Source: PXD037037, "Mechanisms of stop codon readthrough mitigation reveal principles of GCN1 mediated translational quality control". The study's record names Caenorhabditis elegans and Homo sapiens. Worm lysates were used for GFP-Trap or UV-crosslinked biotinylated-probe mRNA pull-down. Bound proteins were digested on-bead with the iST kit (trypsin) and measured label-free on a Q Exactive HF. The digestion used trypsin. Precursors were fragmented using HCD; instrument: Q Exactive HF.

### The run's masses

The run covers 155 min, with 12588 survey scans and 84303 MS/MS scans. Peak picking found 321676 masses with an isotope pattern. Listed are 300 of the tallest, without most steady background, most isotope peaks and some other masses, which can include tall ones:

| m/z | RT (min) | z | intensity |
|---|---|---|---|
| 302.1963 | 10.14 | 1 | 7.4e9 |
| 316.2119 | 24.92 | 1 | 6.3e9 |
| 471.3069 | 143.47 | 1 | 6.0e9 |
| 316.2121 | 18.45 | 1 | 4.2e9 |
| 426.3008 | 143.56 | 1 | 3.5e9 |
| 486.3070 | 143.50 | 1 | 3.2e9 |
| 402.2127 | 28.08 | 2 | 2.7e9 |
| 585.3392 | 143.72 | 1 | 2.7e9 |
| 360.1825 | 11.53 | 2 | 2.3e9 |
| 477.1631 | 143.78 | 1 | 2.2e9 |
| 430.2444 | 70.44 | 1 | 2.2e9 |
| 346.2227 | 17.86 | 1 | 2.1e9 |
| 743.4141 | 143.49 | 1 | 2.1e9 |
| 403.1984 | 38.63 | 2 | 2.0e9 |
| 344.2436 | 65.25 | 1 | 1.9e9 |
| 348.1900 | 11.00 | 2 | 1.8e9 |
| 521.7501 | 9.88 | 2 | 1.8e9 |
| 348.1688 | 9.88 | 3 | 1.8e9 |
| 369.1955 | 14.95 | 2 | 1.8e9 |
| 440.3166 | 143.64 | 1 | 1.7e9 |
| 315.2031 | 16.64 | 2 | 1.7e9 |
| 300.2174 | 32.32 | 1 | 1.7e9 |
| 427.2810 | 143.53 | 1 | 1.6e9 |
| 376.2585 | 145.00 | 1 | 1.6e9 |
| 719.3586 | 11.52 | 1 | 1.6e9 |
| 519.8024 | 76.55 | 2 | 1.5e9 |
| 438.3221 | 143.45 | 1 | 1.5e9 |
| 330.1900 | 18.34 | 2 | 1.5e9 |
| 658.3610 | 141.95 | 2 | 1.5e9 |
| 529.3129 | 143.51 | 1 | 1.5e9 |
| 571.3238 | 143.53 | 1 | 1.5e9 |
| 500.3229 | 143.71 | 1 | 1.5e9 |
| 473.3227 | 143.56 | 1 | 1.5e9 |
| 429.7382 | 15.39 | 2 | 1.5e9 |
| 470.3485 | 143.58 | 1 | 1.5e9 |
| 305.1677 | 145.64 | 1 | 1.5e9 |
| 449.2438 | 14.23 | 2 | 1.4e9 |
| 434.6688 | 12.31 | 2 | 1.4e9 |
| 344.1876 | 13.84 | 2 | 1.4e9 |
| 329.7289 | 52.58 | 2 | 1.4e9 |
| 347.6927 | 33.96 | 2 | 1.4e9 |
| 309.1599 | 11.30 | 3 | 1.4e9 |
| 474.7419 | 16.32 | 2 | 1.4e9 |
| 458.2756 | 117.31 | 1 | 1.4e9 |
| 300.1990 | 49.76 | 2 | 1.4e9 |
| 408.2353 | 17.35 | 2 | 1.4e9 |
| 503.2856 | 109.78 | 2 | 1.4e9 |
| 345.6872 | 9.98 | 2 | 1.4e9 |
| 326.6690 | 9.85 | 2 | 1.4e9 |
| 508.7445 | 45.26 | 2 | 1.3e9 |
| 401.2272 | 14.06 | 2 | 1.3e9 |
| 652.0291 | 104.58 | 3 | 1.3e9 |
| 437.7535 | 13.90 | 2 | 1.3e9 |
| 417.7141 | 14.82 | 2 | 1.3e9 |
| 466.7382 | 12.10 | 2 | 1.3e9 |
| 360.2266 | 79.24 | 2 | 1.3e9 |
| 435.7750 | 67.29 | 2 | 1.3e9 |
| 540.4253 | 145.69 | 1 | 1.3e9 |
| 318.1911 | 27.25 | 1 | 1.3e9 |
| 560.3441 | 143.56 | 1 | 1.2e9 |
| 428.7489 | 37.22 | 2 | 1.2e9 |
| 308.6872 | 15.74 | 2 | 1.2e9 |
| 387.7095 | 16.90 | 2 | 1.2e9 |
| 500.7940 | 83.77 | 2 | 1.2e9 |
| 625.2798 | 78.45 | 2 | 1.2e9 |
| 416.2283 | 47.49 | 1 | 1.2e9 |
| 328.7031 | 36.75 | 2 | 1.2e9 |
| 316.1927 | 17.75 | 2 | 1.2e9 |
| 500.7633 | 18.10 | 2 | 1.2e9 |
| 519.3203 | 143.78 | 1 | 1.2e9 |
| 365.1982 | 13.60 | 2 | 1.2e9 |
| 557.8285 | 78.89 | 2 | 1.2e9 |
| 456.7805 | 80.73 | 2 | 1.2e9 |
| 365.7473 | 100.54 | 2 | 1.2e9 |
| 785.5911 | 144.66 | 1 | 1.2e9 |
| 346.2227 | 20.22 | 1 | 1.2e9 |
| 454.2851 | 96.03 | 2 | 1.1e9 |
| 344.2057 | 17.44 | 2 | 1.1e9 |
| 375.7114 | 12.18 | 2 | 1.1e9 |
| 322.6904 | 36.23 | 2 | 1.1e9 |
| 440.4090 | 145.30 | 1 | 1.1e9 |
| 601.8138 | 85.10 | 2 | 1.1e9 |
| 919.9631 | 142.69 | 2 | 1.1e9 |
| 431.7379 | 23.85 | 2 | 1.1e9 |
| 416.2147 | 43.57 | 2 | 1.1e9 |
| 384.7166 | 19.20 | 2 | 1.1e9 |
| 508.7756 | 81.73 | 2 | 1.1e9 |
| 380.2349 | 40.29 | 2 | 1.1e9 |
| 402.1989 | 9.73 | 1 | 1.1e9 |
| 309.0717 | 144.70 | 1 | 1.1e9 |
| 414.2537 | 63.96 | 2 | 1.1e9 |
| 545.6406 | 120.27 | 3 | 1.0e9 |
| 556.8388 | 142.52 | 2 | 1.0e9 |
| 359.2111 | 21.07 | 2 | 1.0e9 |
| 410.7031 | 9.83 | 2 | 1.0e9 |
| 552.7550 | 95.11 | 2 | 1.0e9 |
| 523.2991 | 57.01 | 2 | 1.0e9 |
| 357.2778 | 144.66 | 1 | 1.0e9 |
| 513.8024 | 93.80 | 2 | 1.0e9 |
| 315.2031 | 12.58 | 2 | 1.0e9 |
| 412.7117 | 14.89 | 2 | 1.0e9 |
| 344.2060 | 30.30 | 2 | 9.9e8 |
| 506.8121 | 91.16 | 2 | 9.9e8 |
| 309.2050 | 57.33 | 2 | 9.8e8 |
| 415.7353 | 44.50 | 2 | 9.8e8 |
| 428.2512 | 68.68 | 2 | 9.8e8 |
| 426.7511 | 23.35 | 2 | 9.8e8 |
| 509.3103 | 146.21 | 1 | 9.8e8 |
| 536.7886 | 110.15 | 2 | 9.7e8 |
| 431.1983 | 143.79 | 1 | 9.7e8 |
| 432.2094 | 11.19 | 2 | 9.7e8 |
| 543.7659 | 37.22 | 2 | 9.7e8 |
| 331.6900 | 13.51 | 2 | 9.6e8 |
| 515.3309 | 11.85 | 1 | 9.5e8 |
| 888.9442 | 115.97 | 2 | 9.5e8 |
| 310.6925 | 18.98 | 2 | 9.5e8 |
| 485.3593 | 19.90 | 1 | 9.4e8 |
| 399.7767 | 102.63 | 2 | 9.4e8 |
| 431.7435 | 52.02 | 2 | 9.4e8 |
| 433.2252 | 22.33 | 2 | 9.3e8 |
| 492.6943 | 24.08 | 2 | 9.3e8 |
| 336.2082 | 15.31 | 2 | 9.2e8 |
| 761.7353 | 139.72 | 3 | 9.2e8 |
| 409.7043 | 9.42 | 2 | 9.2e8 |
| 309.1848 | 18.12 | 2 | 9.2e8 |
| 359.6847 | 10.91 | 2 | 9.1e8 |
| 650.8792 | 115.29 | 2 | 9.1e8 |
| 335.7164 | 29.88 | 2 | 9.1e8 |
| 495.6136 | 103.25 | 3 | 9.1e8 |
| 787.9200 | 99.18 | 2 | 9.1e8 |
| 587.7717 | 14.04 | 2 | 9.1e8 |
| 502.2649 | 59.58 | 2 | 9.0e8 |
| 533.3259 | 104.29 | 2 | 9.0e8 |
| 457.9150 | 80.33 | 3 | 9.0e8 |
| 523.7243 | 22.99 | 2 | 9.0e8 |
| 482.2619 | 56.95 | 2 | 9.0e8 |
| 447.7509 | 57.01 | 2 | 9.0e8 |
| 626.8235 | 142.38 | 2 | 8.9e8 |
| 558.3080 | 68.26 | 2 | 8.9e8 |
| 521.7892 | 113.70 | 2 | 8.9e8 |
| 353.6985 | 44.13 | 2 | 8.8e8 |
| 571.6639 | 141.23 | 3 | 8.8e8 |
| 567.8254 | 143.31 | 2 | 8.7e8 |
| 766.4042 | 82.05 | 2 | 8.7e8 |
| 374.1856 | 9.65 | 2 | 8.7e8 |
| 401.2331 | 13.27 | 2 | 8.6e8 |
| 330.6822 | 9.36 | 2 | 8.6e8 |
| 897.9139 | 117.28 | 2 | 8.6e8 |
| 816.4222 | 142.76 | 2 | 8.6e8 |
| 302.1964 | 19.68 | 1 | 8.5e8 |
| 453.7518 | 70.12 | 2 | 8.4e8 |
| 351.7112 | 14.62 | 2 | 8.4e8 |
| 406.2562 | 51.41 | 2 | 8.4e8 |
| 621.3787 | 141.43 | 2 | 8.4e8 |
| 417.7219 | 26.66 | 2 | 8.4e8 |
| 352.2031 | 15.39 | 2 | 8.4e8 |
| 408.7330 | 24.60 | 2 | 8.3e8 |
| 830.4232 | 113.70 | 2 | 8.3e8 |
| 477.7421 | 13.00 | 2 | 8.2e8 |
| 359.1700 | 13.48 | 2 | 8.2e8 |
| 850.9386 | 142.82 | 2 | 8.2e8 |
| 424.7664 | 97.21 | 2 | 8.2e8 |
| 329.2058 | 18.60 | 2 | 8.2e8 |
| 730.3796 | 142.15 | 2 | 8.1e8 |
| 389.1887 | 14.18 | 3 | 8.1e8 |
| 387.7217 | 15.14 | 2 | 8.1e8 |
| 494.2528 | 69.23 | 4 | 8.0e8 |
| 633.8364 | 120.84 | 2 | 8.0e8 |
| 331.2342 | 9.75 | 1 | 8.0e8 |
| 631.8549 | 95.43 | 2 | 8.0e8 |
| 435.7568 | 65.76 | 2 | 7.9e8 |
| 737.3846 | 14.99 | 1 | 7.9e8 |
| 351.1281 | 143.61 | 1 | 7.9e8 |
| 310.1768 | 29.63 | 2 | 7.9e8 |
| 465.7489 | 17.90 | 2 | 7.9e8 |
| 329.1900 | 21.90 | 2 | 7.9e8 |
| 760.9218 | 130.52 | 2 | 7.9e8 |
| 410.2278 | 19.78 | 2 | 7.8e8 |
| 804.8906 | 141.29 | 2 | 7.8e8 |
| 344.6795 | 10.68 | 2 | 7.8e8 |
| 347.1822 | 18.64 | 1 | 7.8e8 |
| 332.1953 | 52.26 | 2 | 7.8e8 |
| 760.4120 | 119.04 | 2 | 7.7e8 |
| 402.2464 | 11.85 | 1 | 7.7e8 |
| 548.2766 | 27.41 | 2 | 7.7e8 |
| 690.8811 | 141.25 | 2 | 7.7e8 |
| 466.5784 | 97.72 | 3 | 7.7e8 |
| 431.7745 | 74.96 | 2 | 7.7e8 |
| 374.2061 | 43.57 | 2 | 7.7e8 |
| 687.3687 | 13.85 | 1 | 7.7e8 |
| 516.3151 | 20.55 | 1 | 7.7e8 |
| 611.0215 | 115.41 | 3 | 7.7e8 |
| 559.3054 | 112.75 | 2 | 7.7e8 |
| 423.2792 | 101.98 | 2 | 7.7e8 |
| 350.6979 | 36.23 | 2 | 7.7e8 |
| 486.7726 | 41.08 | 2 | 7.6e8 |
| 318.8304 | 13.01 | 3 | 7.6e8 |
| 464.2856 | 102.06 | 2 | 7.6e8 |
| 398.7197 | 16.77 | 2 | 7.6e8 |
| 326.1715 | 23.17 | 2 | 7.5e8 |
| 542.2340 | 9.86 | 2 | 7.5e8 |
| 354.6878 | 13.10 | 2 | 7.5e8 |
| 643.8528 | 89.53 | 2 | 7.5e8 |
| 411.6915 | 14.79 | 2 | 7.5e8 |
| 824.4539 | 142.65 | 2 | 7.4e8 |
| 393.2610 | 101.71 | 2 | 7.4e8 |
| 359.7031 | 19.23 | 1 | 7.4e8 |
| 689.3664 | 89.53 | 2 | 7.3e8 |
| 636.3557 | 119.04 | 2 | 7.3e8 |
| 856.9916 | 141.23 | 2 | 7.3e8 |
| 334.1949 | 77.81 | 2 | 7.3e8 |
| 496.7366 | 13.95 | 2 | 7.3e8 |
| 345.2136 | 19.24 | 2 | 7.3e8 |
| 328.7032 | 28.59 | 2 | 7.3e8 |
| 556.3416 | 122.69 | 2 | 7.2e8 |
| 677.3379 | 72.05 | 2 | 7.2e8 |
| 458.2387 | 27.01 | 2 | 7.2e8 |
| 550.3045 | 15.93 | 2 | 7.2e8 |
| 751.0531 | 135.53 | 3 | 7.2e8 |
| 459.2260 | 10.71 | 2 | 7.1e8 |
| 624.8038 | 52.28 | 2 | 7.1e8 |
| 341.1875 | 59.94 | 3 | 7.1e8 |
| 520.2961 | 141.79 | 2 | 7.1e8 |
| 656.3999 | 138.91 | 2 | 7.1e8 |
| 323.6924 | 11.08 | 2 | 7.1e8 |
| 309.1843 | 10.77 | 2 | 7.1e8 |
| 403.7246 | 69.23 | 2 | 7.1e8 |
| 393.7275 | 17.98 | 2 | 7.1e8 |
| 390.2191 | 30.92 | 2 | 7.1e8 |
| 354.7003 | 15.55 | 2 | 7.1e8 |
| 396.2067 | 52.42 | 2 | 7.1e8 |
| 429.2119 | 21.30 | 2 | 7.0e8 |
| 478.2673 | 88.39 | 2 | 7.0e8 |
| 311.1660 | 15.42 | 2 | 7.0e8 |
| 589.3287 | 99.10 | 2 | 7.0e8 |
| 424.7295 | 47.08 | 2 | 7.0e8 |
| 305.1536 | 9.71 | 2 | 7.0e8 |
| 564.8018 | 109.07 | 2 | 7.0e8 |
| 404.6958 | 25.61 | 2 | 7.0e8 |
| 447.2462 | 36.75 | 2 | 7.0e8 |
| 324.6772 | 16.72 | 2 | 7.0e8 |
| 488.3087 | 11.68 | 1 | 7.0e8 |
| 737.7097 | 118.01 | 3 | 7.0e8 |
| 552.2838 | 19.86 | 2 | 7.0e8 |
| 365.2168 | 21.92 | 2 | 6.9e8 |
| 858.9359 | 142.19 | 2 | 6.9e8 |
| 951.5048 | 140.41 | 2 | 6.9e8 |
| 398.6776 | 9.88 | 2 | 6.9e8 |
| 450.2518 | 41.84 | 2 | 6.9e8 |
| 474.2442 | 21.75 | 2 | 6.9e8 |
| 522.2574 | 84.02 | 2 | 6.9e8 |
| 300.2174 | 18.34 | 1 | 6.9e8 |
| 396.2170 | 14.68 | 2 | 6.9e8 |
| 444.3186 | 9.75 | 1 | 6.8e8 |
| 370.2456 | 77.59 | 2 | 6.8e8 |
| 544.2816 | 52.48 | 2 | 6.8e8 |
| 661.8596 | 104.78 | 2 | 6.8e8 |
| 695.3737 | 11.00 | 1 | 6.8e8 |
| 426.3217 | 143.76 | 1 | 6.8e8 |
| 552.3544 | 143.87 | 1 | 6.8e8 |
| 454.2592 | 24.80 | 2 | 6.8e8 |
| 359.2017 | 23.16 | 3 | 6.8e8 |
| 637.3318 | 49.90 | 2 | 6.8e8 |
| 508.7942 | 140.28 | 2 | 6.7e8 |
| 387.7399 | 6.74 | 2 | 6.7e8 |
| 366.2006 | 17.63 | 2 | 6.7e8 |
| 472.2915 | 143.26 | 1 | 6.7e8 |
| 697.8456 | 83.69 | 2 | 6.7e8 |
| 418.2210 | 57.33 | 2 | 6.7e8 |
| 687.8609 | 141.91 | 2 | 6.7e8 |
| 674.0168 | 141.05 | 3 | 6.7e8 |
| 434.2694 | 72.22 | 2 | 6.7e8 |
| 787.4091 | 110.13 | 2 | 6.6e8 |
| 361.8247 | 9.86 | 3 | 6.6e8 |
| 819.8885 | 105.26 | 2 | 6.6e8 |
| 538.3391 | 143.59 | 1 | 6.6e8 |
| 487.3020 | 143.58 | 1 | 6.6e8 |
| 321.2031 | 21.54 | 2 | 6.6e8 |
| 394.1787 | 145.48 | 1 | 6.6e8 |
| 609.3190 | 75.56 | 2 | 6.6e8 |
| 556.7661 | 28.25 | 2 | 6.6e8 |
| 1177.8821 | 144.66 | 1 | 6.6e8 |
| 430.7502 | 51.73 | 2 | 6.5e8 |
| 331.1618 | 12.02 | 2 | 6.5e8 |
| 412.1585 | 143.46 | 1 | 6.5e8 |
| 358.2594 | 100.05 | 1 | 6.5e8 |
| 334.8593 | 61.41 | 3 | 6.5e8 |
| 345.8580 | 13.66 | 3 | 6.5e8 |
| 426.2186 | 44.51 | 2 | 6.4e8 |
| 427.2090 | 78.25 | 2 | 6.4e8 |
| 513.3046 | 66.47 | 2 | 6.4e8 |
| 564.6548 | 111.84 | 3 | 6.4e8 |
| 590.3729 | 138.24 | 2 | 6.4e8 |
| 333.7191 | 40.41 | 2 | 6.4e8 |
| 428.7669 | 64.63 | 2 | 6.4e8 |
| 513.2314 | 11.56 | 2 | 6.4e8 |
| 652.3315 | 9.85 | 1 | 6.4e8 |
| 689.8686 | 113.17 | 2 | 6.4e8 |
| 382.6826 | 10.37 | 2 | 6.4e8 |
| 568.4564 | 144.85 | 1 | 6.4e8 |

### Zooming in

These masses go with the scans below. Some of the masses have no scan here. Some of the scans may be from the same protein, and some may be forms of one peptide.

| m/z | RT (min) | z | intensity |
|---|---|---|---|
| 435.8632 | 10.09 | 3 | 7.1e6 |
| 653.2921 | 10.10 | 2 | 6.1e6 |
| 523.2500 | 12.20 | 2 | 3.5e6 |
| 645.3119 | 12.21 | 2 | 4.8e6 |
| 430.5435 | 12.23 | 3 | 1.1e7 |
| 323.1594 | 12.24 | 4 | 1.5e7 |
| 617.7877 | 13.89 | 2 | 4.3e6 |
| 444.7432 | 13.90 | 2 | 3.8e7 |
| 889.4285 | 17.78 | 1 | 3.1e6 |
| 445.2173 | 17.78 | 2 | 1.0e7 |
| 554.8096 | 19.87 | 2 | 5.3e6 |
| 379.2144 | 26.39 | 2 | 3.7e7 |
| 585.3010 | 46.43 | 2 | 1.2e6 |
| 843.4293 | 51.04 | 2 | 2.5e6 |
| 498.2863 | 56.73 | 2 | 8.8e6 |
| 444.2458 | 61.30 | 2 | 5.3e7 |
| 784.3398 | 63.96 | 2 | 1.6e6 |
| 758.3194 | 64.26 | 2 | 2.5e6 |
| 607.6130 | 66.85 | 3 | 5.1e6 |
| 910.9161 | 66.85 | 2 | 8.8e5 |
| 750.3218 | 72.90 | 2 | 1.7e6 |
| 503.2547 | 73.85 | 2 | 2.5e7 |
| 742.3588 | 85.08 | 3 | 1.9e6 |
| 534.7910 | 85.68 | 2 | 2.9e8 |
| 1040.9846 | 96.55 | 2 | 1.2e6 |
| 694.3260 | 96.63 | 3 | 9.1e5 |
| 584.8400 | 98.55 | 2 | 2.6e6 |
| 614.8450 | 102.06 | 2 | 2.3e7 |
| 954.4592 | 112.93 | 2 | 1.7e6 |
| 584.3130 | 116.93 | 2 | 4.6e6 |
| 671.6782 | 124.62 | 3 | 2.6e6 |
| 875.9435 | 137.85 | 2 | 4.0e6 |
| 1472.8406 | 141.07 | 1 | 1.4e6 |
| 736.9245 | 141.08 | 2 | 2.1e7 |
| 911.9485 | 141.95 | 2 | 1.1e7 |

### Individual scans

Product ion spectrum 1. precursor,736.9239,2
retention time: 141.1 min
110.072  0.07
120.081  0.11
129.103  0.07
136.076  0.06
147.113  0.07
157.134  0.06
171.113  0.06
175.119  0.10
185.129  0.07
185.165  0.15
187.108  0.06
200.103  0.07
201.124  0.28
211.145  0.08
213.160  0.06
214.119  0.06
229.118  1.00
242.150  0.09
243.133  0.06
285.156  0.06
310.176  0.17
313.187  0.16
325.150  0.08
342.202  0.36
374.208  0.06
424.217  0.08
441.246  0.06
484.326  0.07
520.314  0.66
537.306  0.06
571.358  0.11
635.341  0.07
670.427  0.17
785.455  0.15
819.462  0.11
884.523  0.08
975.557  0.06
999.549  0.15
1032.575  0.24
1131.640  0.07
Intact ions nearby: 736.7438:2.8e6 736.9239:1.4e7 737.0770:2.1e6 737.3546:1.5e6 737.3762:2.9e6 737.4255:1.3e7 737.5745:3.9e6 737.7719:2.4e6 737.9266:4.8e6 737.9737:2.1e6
Peaks accounted for:
y1 147.113
y2 310.176
y4 520.314
y5 635.341
y7 819.462
y9 975.557
y10 1032.575
y11 1131.640
b2 229.118
b3 342.202
y1-H2O 129.103
b6-H2O 537.306
a2 201.124
internal-AL-CO 157.134
internal-VA 171.113
internal-AL 185.129
internal-LV-CO 185.165
internal-PL 211.145
internal-LV 213.160
internal-VGG 214.119
internal-EL 243.133
internal-GGVA 285.156
internal-VGGV 313.187
internal-PLY 374.208
imm Y 136.076
Peptide candidates:
#1 VELVGGVALDPLYK: 99%
From: Single-stranded DNA-binding protein, mitochondrial (mtss-1, P34496)

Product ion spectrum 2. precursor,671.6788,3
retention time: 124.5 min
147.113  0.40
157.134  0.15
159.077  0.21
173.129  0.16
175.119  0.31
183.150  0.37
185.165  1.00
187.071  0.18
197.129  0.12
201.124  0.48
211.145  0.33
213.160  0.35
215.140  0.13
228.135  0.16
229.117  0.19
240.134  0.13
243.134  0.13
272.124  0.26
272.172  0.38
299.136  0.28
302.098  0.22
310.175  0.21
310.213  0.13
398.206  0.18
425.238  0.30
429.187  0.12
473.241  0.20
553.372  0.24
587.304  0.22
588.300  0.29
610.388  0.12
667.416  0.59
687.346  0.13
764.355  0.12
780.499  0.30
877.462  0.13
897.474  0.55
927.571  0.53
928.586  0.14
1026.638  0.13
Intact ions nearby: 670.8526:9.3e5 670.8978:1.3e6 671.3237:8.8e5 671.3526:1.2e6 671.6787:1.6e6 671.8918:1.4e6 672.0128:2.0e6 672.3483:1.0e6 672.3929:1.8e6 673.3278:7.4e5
Peaks accounted for:
y1 147.113
y2 310.175
y3 473.241
y7 897.474
b2 213.160
a2 185.165
internal-VPL 310.213
internal-PLVD 425.238
internal-QYH 429.187
internal-PLVDY 588.300
Peptide candidates:
#1 LVQYHQM[Oxidation]TVPLVDYYK: 90%
From: Adenylate kinase (let-754, P34346)
Probable co-eluting peptide: GTGTVFLGGPPLVK, 2+, precursor 671.89. Ions: b2 159.077, y5 553.372, y7 667.416, y8 780.499, y9 927.571, y10 1026.638

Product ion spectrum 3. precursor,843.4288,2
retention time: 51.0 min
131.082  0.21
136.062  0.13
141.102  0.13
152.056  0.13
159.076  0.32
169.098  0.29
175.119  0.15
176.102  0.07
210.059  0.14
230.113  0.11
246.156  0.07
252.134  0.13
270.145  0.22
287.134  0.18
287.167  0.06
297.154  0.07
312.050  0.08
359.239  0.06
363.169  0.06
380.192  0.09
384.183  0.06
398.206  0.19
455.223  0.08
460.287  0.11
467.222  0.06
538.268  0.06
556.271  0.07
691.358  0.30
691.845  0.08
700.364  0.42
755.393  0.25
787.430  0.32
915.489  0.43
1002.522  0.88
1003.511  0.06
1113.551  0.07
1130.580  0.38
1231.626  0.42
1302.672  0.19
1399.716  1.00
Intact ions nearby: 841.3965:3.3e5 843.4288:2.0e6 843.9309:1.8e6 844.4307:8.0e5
Peaks accounted for:
y1 175.119
y2 246.156
y3 359.239
y4 460.287
y7 787.430
y9 915.489
y10 1002.522
y11 1130.580
y12 1231.626
y13 1302.672
y14 1399.716
y14++ 700.364
b2 159.076
b3 287.134
b4 384.183
b5 455.223
b6 556.271
y11-NH3 1113.551
y14-H2O++ 691.358
y14-NH3++ 691.845
y15-H2O++ 755.393
a2 131.082
internal-PA-CO 141.102
internal-PA 169.098
internal-TQ 230.113
internal-PAT-H2O 252.134
internal-PAT 270.145
internal-AQP 297.154
internal-QPAT 398.206
Peptide candidates:
#1 SAQPATQSAGPTETLAR: 99%
From: Adenylate kinase (let-754, P34346)

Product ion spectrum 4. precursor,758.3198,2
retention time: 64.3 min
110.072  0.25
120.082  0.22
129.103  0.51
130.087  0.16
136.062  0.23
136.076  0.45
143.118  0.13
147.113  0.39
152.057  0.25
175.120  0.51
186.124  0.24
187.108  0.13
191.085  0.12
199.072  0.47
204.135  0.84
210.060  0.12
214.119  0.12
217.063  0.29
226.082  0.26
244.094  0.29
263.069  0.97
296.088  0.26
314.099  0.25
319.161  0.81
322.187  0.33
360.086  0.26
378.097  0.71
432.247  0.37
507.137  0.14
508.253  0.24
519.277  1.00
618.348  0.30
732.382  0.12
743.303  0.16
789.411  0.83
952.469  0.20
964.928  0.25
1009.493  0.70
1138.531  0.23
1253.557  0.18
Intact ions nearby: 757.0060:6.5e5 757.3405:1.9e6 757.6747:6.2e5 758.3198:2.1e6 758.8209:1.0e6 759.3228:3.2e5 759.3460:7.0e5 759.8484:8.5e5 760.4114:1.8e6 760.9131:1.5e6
Peaks accounted for:
y1 147.113
y2 204.135
y3 319.161
y4 432.247
y5 519.277
y6 618.348
y7 732.382
y8 789.411
y9 952.469
y10 1009.493
y11 1138.531
y12 1253.557
b2 263.069
b3 378.097
b4 507.137
y1-H2O 129.103
y1-NH3 130.087
y2-H2O 186.124
y2-NH3 187.108
b2-CH4SO 199.072
b3-CH4SO 314.099
b3-H2O 360.086
internal-NV 214.119
imm Y 136.076
Peptide candidates:
#1 M[Oxidation]DDEGYGNVSLDGK: 99%
From: N-alpha-acetyltransferase 16, NatA auxiliary subunit (hpo-29, Q8WTL6)

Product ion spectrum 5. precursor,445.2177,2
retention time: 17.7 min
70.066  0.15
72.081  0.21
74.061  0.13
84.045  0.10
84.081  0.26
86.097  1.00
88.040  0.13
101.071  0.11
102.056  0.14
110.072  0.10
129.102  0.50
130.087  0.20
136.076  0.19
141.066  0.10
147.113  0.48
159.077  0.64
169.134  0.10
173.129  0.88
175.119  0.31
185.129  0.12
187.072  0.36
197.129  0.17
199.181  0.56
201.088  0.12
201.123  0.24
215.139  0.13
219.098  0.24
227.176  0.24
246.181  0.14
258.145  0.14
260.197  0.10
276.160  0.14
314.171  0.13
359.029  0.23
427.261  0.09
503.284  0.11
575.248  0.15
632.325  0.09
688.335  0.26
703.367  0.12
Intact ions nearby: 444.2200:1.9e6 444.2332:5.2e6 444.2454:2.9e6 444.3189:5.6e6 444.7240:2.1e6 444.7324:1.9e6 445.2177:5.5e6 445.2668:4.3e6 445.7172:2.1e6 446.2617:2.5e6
Peaks accounted for:
y1 147.113
y2 276.160
y4 503.284
y5 632.325
y6 703.367
b2 187.072
y1-H2O 129.102
y1-NH3 130.087
y2-H2O 258.145
a1 88.040
a2 159.077
internal-AEL 314.171
imm E-H2O 84.045
imm K-NH3 84.081
imm L/I 86.097
imm E 102.056
Peptide candidates:
#1 DAAELNEK: 90%
From: N-alpha-acetyltransferase 16, NatA auxiliary subunit (hpo-29, Q8WTL6)

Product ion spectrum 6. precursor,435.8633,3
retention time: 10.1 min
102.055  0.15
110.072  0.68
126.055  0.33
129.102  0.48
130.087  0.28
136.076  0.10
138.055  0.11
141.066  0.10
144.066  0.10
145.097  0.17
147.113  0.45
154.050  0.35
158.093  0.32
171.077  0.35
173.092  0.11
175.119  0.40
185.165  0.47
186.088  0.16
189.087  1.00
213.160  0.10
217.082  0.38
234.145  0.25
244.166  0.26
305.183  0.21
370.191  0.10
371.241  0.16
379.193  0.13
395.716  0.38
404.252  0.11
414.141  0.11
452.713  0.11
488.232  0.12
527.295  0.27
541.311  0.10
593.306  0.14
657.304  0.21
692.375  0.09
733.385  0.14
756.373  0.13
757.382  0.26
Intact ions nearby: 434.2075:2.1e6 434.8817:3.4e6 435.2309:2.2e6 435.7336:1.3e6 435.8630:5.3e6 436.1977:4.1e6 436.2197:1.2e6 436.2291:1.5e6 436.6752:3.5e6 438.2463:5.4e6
Peaks accounted for:
y1 147.113
y2 234.145
y3 305.183
y4 404.252
y5 541.311
y7 757.382
y7++ 379.193
y8++ 452.713
y9++ 488.232
b2 217.082
y1-H2O 129.102
y1-NH3 130.087
y7-H2O++ 370.191
a2 189.087
internal-NA-CO 158.093
internal-NA 186.088
imm E 102.055
imm H 110.072
Peptide candidates:
#1 SENAM[Oxidation]TDHVASK: 99%
From: C2H2-type domain-containing protein (znf-622, Q18037)

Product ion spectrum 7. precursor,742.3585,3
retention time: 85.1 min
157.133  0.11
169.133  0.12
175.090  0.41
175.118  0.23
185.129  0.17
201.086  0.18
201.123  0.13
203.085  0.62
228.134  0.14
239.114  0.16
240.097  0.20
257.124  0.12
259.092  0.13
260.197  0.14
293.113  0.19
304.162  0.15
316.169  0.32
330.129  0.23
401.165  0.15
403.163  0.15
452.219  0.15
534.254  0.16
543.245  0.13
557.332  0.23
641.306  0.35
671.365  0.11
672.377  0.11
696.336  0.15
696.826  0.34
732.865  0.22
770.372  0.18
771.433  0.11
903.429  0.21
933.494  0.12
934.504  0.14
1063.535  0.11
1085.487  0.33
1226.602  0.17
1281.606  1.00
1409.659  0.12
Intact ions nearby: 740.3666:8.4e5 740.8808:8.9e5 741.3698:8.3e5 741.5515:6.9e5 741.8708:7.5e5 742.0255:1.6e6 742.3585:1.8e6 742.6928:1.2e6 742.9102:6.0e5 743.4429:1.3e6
Peaks accounted for:
y1 175.118
y2 304.162
y4 534.254
y6 770.372
y9 1085.487
y9++ 543.245
y11 1281.606
y11++ 641.306
y12 1409.659
b2 203.085
b3 316.169
y12-H2O++ 696.336
y12-NH3++ 696.826
a2 175.090
internal-IA-CO 157.133
internal-IA 185.129
internal-AE 201.086
internal-VT 201.123
internal-VQ 228.134
internal-EE 259.092
internal-AEE 330.129
internal-AAEE 401.165
Peptide candidates:
#1 AMIAAEEVQPVGEEHVTEER at M+1: 90%
From: DZF domain-containing protein (zfr-1, E9RKC7)

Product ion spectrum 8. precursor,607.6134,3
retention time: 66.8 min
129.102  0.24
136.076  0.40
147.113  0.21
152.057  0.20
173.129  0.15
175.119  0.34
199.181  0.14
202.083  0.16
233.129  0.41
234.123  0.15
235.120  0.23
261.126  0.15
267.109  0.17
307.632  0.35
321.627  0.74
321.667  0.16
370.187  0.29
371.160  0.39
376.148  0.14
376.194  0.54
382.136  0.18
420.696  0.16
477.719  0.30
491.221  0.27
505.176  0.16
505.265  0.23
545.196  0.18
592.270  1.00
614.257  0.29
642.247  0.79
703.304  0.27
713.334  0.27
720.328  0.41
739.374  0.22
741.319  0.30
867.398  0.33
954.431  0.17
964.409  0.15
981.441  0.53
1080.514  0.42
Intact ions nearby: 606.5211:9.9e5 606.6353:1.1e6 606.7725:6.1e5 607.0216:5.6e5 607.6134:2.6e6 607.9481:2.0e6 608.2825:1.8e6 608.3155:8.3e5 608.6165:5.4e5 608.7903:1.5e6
Peaks accounted for:
y1 175.119
y3 376.194
y4 491.221
y5 592.270
y6 720.328
y7 867.398
y8 981.441
y9 1080.514
b2 261.126
b3 376.148
b5 642.247
b5++ 321.627
b6 741.319
b6++ 371.160
b7++ 420.696
b8 954.431
b8++ 477.719
y6-NH3 703.304
y8-NH3 964.409
a2 233.129
a5 614.257
internal-NS 202.083
internal-EH 267.109
internal-DEH 382.136
internal-YDEH 545.196
imm Y 136.076
Peptide candidates:
#1 PYDEHVVNFQTDNSR: 99%
From: CUB_2 domain-containing protein (C18H7.11, Q4R118)

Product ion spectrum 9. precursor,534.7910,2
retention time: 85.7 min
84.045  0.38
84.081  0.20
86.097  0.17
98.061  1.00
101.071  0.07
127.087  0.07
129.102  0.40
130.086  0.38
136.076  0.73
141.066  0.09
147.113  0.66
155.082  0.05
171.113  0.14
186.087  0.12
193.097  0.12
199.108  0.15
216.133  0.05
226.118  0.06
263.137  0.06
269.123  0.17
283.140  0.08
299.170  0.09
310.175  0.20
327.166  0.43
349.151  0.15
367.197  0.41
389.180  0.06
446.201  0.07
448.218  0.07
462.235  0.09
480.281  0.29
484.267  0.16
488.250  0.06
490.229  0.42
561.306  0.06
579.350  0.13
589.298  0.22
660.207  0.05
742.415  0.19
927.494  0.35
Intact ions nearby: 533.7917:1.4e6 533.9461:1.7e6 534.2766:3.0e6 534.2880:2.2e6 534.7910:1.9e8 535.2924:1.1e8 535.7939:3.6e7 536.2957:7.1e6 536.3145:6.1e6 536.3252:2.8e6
Peaks accounted for: nothing assigned
Peptide candidates: no reliable match

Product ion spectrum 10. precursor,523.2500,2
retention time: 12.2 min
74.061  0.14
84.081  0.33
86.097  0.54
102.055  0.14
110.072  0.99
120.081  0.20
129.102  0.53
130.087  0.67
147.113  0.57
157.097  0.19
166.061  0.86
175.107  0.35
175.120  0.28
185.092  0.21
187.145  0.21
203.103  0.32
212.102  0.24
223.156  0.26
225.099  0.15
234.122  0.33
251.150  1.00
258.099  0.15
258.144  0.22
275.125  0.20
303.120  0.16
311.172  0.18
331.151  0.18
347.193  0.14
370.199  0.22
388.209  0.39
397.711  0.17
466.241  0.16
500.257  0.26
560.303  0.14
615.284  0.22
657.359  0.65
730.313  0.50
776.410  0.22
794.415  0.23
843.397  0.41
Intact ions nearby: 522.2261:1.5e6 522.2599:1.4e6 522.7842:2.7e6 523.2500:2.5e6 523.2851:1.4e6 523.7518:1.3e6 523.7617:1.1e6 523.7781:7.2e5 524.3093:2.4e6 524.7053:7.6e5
Peaks accounted for:
y1 175.120
y4 500.257
y5 615.284
y6 730.313
y7 843.397
b2 203.103
b2-H2O 185.092
a1 74.061
a2 175.107
imm L/I 86.097
imm H 110.072
Peptide candidates:
#1 TTLDDSHTR: 99%
From: Probable cytosolic iron-sulfur protein assembly protein CIAO1 homolog (Y18D10A.9, Q9XW12)

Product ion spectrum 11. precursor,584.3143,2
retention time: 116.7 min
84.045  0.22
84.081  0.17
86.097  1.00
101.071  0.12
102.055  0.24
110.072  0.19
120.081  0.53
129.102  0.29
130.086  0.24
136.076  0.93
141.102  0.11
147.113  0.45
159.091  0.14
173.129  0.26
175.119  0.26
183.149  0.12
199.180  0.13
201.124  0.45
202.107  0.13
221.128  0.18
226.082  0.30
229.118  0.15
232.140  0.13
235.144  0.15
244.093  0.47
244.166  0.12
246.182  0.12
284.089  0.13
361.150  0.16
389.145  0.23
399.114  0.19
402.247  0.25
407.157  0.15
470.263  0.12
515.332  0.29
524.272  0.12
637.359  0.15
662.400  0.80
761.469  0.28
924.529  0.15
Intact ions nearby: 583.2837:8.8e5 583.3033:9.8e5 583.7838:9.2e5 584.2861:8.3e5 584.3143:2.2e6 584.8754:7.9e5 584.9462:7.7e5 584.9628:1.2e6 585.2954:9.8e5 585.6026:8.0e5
Peaks accounted for:
y1 175.119
y2 232.140
y4 402.247
y5 515.332
y6 662.400
y7 761.469
y8 924.529
b2 244.093
b3 407.157
b2-H2O 226.082
b3-H2O 389.145
a1 102.055
imm E-H2O 84.045
imm L/I 86.097
imm F 120.081
imm Y 136.076
Peptide candidates:
#1 ENYVFLAVGR: 99%
From: ATP-dependent RNA helicase laf-1 (laf-1, D0PV95)

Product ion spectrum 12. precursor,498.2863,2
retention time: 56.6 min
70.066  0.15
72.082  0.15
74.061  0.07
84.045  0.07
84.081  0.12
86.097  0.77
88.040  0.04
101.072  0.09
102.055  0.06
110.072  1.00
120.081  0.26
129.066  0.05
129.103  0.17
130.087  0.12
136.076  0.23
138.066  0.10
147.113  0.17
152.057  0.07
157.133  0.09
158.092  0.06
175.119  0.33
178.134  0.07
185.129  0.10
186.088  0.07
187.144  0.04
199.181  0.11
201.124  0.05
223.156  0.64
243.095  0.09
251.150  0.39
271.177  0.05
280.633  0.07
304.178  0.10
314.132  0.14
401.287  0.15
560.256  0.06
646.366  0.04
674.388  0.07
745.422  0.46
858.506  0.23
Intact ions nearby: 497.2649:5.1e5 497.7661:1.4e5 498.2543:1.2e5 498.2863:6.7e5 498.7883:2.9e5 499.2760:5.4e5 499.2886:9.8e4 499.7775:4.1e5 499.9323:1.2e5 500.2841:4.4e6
Peaks accounted for:
y1 175.119
y3 401.287
y6 674.388
y7 745.422
y8 858.506
b2 251.150
y1-NH3 158.092
y2-NH3 271.177
b3-H2O 304.178
a2 223.156
internal-LA-CO 157.133
internal-LA 185.129
imm T 74.061
imm L/I 86.097
imm D 88.040
imm H 110.072
Peptide candidates:
#1 HLATGDLLR: 99%
From: Adenylate kinase (let-754, P34346)

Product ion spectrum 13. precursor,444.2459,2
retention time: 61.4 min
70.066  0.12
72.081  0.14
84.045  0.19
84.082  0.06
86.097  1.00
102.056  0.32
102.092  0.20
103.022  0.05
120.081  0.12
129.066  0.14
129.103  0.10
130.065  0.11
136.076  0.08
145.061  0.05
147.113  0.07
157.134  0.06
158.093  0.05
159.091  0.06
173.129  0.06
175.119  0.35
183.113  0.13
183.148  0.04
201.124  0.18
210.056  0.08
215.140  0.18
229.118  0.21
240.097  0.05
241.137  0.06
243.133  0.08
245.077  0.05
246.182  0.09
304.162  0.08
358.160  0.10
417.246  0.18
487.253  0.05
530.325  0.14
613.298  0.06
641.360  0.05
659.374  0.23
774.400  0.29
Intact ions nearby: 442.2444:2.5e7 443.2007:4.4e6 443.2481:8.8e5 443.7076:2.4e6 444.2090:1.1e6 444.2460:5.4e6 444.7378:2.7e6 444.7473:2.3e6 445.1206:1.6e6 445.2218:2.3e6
Peaks accounted for:
y1 175.119
y2 304.162
y3 417.246
y4 530.325
y5 659.374
y6 774.400
b2 229.118
b3 358.160
y1-NH3 158.093
y5-H2O 641.360
a2 201.124
internal-EI-CO 215.140
internal-EI 243.133
internal-DE 245.077
imm E-H2O 84.045
imm L/I 86.097
imm E 102.056
Peptide candidates:
#1 LDEILER: 95%
From: Adenylate kinase (let-754, P34346) (or a close relative)

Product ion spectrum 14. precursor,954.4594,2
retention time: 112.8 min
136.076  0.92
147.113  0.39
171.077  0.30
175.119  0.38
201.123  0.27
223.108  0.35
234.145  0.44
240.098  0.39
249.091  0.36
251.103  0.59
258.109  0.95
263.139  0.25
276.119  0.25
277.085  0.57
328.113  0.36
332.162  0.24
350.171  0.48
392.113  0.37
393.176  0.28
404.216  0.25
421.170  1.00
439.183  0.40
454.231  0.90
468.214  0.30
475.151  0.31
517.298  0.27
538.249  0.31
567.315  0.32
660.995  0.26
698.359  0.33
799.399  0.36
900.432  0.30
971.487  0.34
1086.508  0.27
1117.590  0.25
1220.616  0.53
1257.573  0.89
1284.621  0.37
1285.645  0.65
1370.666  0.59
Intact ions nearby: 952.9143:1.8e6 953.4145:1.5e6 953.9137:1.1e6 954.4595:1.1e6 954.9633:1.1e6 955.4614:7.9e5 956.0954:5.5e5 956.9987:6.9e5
Peaks accounted for:
y1 147.113
y2 234.145
y4 454.231
y5 567.315
y6 698.359
y7 799.399
y9 971.487
y10 1086.508
y12 1257.573
y13 1370.666
b3 276.119
b4 439.183
b5 538.249
b2-H2O 171.077
b3-H2O 258.109
b4-H2O 421.170
internal-SY-CO 223.108
internal-SY 251.103
internal-YV 263.139
internal-SYV-H2O 332.162
internal-SYV 350.171
imm Y 136.076
Peptide candidates:
#1 STSYVIGNDATTMIGYSK: 99%
From: CUB-like domain-containing protein (CELE_F35E12.10, O02362)

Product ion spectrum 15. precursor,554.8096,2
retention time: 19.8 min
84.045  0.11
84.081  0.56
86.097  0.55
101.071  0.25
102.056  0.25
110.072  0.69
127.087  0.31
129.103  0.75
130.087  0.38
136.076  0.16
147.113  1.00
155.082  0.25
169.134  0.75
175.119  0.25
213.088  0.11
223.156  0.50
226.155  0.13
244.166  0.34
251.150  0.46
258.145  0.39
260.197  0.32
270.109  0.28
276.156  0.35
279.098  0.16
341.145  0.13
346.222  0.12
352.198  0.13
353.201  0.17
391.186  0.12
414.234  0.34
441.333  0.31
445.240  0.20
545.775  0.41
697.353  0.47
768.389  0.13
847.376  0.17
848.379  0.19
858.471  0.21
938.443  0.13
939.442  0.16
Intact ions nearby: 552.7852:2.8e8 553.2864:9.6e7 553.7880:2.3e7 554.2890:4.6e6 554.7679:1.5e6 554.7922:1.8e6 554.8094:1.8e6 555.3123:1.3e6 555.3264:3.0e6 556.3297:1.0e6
Peaks accounted for:
y1 147.113
y2 244.166
y4 445.240
y8 858.471
b2 251.150
y1-H2O 129.103
y1-NH3 130.087
y2-H2O 226.155
b3-H2O 346.222
a2 223.156
internal-ITAQ 414.234
imm Q-NH3 84.045
imm K-NH3 84.081
imm L/I 86.097
imm Q 101.071
imm H 110.072
Peptide candidates:
#1 HLITAQSNPK: 90%
From: HotDog ACOT-type domain-containing protein (CELE_T22B7.7, Q23044)

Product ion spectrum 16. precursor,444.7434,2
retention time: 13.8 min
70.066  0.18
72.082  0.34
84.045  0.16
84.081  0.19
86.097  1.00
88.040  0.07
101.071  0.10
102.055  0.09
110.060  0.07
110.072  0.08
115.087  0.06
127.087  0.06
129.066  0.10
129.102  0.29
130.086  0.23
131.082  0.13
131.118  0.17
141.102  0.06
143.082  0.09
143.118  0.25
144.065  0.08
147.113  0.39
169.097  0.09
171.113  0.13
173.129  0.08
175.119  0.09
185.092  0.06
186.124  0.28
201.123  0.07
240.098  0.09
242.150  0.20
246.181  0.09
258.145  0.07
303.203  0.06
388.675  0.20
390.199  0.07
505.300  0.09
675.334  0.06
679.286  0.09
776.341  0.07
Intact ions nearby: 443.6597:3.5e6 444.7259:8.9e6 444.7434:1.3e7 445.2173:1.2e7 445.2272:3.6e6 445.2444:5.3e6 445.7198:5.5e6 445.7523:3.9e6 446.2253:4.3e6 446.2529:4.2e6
Peaks accounted for:
y1 147.113
y3 303.203
b2 171.113
b3 242.150
y1-H2O 129.102
y1-NH3 130.086
y2-H2O 186.124
a2 143.118
internal-GA-CO 101.071
internal-AA-CO 115.087
internal-GA 129.066
internal-AA 143.082
imm V 72.082
imm K-NH3 84.081
imm L/I 86.097
imm D 88.040
Peptide candidates:
#1 IGAATDGVGK: 40%
From: CUB domain-containing protein (clec-43, O16778), if the peptide is right

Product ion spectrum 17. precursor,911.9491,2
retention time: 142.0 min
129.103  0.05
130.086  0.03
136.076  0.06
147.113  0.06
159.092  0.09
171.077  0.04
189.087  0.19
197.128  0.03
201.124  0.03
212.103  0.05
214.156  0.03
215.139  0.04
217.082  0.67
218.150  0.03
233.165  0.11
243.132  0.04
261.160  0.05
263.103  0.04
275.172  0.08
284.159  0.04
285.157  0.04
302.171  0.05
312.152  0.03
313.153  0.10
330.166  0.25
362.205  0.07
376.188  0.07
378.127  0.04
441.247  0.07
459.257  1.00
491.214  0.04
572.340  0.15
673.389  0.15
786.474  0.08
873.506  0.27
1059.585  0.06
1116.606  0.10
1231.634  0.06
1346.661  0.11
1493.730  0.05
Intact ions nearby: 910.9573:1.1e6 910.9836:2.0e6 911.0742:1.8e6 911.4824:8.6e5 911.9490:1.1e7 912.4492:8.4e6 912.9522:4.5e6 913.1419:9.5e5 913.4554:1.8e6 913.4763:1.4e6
Peaks accounted for:
y1 147.113
y2 218.150
y3 275.172
y4 362.205
y5 459.257
y6 572.340
y7 673.389
y8 786.474
y9 873.506
y10 1059.585
y11 1116.606
y12 1231.634
y13 1346.661
y14 1493.730
b2 217.082
b3 330.166
y1-H2O 129.103
y1-NH3 130.086
y2-NH3 201.124
y5-H2O 441.247
a2 189.087
a3 302.171
internal-LT-H2O 197.128
internal-LT 215.139
internal-LF-CO 233.165
internal-EL 243.132
internal-LF 261.160
internal-FD 263.103
internal-PSGA 313.153
internal-LFD 376.188
internal-FDD 378.127
internal-LFDD 491.214
imm W 159.092
Peptide candidates:
#1 SELFDDGWSLTLPSGAK: 99%
From: C2H2-type domain-containing protein (znf-622, Q18037)

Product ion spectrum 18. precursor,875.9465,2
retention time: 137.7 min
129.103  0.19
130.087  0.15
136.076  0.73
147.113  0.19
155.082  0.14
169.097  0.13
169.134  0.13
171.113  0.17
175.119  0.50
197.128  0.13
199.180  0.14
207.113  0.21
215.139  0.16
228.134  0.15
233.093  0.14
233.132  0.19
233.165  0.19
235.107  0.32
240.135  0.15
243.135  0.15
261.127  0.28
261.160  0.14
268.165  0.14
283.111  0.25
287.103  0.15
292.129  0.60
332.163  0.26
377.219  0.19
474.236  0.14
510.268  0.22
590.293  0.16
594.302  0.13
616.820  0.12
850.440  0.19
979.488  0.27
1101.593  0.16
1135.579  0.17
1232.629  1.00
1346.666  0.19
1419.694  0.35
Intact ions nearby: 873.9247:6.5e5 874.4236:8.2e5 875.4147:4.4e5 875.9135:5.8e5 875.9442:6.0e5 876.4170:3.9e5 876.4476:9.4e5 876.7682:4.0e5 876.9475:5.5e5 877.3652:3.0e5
Peaks accounted for:
y1 175.119
y5 590.293
y7 850.440
y8 979.488
y10 1135.579
y11 1232.629
y11++ 616.820
y12 1346.666
b2 235.107
b3 292.129
a2 207.113
internal-PG 155.082
internal-GL 171.113
internal-LN 228.134
internal-FI-CO 233.165
internal-FI 261.160
imm Y 136.076
Peptide candidates:
#1 YAGLNPGVEFISNVDR: 99%
From: DZF domain-containing protein (zfr-1, E9RKC7)

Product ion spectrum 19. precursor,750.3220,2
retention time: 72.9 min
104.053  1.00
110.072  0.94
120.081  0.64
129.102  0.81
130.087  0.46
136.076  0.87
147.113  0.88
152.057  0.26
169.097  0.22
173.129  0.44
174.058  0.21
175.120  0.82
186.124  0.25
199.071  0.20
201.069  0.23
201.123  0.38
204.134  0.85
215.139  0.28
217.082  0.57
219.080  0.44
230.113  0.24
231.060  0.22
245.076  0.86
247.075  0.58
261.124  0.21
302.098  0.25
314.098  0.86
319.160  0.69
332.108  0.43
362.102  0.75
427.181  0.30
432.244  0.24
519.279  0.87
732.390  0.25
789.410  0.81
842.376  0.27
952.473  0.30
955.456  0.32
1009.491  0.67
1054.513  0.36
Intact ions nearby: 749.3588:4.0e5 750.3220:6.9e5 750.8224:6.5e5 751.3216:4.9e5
Against scan 4, this peptide measures about 16.00 Da lighter. Shared peaks include that scan's y2, y3, y4, y5, y7, y8, y9 and y10. Moved by the same mass: that scan's b2 to 247.075, b3 to 362.102.
Peaks accounted for:
y1 147.113
y2 204.134
y3 319.160
y4 432.244
y5 519.279
y7 732.390
y8 789.410
y9 952.473
y10 1009.491
b2 247.075
b3 362.102
y1-H2O 129.102
y1-NH3 130.087
y2-H2O 186.124
a2 219.080
internal-SL-CO 173.129
internal-SL 201.123
internal-DE-CO 217.082
internal-DD 231.060
internal-DE 245.076
internal-DEG 302.098
imm M 104.053
imm Y 136.076
Peptide candidates:
#1 MDDEGYGNVSLDGK: 99%
From: N-alpha-acetyltransferase 16, NatA auxiliary subunit (hpo-29, Q8WTL6)

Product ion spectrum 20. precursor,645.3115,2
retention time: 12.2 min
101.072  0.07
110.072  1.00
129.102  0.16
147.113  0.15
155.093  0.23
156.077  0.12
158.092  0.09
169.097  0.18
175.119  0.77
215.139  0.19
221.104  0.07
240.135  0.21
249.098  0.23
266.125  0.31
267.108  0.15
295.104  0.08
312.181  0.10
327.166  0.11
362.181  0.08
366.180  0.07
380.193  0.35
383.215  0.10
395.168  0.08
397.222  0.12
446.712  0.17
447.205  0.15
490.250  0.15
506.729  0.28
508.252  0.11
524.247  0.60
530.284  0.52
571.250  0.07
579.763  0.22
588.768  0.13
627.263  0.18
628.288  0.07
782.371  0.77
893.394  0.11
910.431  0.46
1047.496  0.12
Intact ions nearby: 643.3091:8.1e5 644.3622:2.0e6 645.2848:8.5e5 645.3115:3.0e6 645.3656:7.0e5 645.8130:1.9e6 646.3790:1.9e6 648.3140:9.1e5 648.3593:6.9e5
Peaks accounted for:
y1 175.119
y2 312.181
y3 383.215
y4 530.284
y6 782.371
y7 910.431
y8 1047.496
y8++ 524.247
y9++ 588.768
b3 380.193
b4 508.252
y1-NH3 158.092
y7-NH3 893.394
y7-H2O++ 446.712
y7-NH3++ 447.205
y9-H2O++ 579.763
b3-H2O 362.181
b5-NH3 628.288
a2 215.139
internal-EH-H2O 249.098
internal-HQ 266.125
internal-EH 267.108
internal-EHQ 395.168
imm Q 101.072
imm H 110.072
Peptide candidates:
#1 IEHQHDFAHR: 99%
From: N-alpha-acetyltransferase 16, NatA auxiliary subunit (hpo-29, Q8WTL6)

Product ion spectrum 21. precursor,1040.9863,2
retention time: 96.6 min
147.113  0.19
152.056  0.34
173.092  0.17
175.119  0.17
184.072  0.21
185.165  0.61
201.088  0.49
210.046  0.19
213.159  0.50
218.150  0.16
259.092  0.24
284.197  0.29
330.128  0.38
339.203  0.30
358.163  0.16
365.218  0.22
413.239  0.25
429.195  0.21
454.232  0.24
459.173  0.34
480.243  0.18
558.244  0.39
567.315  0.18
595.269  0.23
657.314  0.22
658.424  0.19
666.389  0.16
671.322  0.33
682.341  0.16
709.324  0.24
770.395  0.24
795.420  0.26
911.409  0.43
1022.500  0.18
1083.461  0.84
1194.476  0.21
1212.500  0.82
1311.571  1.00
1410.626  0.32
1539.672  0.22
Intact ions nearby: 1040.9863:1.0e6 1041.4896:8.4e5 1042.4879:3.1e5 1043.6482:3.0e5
Peaks accounted for:
y1 147.113
y2 218.150
y3 365.218
y4 480.243
y5 595.269
y6 709.324
y8 911.409
y10 1083.461
y11 1212.500
y12 1311.571
y13 1410.626
y14 1539.672
b2 213.159
b3 284.197
b4 413.239
b6 671.322
b7 770.395
y11-H2O 1194.476
a2 185.165
internal-AE-CO 173.092
internal-AE 201.088
internal-EE 259.092
internal-AEE 330.128
internal-EEV 358.163
internal-VAEE 429.195
internal-AEEE 459.173
Peptide candidates:
#1 LVAEEEVVEGDTTNDDFAK: 99%
From: Protein dct-6 (dct-6, Q09313)

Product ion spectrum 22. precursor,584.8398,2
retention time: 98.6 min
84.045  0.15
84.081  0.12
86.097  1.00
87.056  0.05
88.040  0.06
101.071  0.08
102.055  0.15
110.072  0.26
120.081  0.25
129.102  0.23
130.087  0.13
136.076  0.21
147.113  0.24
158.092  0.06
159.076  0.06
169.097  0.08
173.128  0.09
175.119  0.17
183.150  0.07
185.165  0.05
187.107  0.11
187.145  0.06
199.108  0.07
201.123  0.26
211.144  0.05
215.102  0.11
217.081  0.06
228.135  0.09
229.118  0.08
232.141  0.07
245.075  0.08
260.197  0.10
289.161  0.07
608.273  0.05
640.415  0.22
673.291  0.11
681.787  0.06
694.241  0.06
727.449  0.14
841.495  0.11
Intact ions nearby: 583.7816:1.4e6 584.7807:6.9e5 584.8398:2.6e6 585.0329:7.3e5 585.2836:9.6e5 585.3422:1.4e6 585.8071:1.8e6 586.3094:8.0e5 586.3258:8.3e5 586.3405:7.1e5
Peaks accounted for:
y1 175.119
y2 232.141
y6 640.415
y7 727.449
y8 841.495
b2 215.102
y1-NH3 158.092
a2 187.107
imm L/I 86.097
imm N 87.056
imm D 88.040
Peptide candidates:
#1 VDLNSPIVVGR: 99%
From: Bestrophin homolog (best-8, O62095)

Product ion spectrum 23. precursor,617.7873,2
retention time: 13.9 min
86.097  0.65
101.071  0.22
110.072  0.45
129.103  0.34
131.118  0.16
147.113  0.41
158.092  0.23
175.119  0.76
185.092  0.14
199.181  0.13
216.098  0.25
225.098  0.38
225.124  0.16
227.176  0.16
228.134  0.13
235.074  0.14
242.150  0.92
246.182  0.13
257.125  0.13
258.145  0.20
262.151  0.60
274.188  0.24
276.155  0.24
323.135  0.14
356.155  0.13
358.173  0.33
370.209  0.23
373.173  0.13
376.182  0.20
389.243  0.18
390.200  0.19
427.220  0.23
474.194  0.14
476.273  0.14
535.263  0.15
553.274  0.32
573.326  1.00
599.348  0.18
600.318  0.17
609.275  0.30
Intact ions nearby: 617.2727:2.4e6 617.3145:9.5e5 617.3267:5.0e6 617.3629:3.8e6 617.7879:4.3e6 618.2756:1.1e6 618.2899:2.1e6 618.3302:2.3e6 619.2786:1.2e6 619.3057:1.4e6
Peaks accounted for:
y1 175.119
b4 474.194
y1-NH3 158.092
parent-NH3++ 609.275
imm L/I 86.097
Peptide candidates:
#1 RSDDNEETLR: 60%
From: Adenylate kinase (let-754, P34346), if the peptide is right

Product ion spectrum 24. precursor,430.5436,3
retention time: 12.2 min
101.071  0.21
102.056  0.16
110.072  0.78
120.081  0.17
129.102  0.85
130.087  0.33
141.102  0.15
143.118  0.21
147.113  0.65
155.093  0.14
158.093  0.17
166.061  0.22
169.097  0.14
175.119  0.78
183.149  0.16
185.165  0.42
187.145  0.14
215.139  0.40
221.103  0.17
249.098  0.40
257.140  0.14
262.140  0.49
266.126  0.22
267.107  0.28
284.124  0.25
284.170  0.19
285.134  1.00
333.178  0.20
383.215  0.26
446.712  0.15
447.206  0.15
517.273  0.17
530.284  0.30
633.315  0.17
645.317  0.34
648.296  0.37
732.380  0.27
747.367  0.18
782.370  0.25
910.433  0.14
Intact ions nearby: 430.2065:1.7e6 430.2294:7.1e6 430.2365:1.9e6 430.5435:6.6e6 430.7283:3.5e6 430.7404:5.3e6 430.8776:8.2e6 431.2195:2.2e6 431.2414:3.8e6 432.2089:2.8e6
The same neutral mass as scan 20, at another charge and at about the same time. Recurring here: scan 20's y1, y3, y4, y6 and y7.
Peaks accounted for:
y1 175.119
y3 383.215
y4 530.284
y6 782.370
y7 910.433
b5 645.317
y1-NH3 158.093
y7-H2O++ 446.712
y7-NH3++ 447.206
a2 215.139
imm Q 101.071
imm E 102.056
imm H 110.072
imm F 120.081
Peptide candidates:
#1 IEHQHDFAHR: 99%
From: N-alpha-acetyltransferase 16, NatA auxiliary subunit (hpo-29, Q8WTL6)

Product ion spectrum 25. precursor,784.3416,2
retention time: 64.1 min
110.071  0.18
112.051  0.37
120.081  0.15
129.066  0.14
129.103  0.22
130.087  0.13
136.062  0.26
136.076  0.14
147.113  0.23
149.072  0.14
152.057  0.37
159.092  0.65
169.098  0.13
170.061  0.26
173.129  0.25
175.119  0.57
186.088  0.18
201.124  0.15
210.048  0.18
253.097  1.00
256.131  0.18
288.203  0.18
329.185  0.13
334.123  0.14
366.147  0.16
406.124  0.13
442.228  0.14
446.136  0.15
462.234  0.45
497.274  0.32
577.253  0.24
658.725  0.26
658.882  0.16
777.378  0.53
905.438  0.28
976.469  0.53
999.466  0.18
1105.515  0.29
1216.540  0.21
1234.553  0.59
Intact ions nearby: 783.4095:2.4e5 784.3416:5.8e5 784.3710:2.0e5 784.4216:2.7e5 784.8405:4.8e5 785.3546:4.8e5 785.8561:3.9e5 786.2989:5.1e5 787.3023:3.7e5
Peaks accounted for:
y1 175.119
y4 462.234
y5 577.253
y7 777.378
y8 905.438
y9 976.469
y10 1105.515
y11 1234.553
b2 334.123
y11-H2O 1216.540
internal-SL-CO 173.129
internal-SL 201.124
internal-QSL 329.185
imm W 159.092
Peptide candidates:
#1 WM[Oxidation]EEAQSLDTADR: 99%
From: N-alpha-acetyltransferase 16, NatA auxiliary subunit (hpo-29, Q8WTL6)

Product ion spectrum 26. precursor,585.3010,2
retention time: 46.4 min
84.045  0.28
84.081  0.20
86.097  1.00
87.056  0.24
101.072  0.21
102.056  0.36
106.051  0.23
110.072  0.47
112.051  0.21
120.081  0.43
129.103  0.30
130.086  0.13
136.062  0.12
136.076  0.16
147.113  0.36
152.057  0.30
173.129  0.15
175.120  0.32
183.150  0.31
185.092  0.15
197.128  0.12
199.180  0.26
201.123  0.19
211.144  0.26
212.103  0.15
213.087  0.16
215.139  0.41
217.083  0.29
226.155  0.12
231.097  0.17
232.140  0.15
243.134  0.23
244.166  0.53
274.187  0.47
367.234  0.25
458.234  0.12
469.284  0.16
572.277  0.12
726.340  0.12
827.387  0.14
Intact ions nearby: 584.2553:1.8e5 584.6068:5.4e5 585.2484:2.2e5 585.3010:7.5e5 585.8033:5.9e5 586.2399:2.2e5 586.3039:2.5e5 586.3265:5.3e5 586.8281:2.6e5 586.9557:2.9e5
Peaks accounted for:
y1 147.113
y7 726.340
y8 827.387
b2 243.134
y1-H2O 129.103
y1-NH3 130.086
a1 102.056
a2 215.139
imm E-H2O 84.045
imm K-NH3 84.081
imm L/I 86.097
imm N 87.056
imm F 120.081
Peptide candidates:
#1 EIVTSSSNGFK at M+1: 70%
From: Endo/exonuclease/phosphatase domain-containing protein (CELE_T08B6.4, O44527), if the peptide is right

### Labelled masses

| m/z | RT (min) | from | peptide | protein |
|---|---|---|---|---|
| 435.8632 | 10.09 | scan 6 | SENAM[Oxidation]TDHVASK | znf-622 |
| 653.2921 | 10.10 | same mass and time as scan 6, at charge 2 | SENAM[Oxidation]TDHVASK | znf-622 |
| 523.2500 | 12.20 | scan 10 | TTLDDSHTR | Y18D10A.9 |
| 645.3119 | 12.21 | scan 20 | IEHQHDFAHR | hpo-29 |
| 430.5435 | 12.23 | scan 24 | IEHQHDFAHR | hpo-29 |
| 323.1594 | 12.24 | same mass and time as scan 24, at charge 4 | IEHQHDFAHR | hpo-29 |
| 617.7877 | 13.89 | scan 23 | RSDDNEETLR (uncertain) | let-754, if the peptide is right |
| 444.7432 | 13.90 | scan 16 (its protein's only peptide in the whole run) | IGAATDGVGK (only a guess) | clec-43, if the peptide is right (rests on one peptide) |
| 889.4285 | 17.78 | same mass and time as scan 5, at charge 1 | DAAELNEK | hpo-29 |
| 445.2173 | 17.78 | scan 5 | DAAELNEK | hpo-29 |
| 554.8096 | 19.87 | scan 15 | HLITAQSNPK | HotDog ACOT-type domain-containing protein (Q23044) |
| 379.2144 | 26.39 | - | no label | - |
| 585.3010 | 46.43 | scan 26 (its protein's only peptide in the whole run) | EIVTSSSNGFK at M+1 (uncertain) | Endo/exonuclease/phosphatase domain-containing protein (O44527), if the peptide is right (rests on one peptide) |
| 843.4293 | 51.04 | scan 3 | SAQPATQSAGPTETLAR | let-754 |
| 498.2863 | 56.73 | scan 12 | HLATGDLLR | let-754 |
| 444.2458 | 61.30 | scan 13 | LDEILER | let-754 (or a close relative) |
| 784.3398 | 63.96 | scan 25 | WM[Oxidation]EEAQSLDTADR | hpo-29 |
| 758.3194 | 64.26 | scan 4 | M[Oxidation]DDEGYGNVSLDGK | hpo-29 |
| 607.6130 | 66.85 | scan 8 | PYDEHVVNFQTDNSR | C18H7.11 |
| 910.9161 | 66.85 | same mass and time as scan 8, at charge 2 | PYDEHVVNFQTDNSR | C18H7.11 |
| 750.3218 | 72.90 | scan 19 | MDDEGYGNVSLDGK | hpo-29 |
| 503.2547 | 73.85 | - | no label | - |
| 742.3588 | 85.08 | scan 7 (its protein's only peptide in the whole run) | AMIAAEEVQPVGEEHVTEER at M+1 | zfr-1 (rests on one peptide) |
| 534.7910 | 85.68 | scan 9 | no label | - |
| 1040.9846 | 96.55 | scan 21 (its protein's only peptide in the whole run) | LVAEEEVVEGDTTNDDFAK | dct-6 (rests on one peptide) |
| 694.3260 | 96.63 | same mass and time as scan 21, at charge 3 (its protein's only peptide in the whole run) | LVAEEEVVEGDTTNDDFAK | dct-6 (rests on one peptide) |
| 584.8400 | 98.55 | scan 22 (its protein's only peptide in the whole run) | VDLNSPIVVGR | best-8 (rests on one peptide) |
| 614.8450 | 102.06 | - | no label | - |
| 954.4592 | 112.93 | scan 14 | STSYVIGNDATTMIGYSK | CUB-like domain-containing protein (O02362) |
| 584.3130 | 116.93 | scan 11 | ENYVFLAVGR | laf-1 |
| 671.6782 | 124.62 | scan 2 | LVQYHQM[Oxidation]TVPLVDYYK | let-754 |
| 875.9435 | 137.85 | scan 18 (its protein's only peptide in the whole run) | YAGLNPGVEFISNVDR | zfr-1 (rests on one peptide) |
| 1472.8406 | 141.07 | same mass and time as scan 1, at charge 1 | VELVGGVALDPLYK | mtss-1 |
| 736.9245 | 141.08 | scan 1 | VELVGGVALDPLYK | mtss-1 |
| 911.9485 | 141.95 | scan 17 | SELFDDGWSLTLPSGAK | znf-622 |

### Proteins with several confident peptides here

- Scans 2, 3, 12 and 13: 4 peptides of Adenylate kinase (let-754, P34346). These scans cover residues 9-25, 54-62, 122-128 and 198-213 of its 251 residues. 1 of the peptides could also come from a close relative. Scan 23 may belong here too.
- Scans 4, 5, 19, 20, 24 and 25: 4 peptides of N-alpha-acetyltransferase 16, NatA auxiliary subunit (hpo-29, Q8WTL6). These scans cover residues 359-372, 439-451, 740-747 and 750-759 of its 852 residues.
- Scans 6 and 17: 2 peptides of C2H2-type domain-containing protein (znf-622, Q18037). These scans cover residues 82-93 and 271-287 of its 375 residues.
- Scans 7 and 18: 2 peptides of DZF domain-containing protein (zfr-1, E9RKC7). These scans cover residues 303-322 and 423-438 of its 764 residues.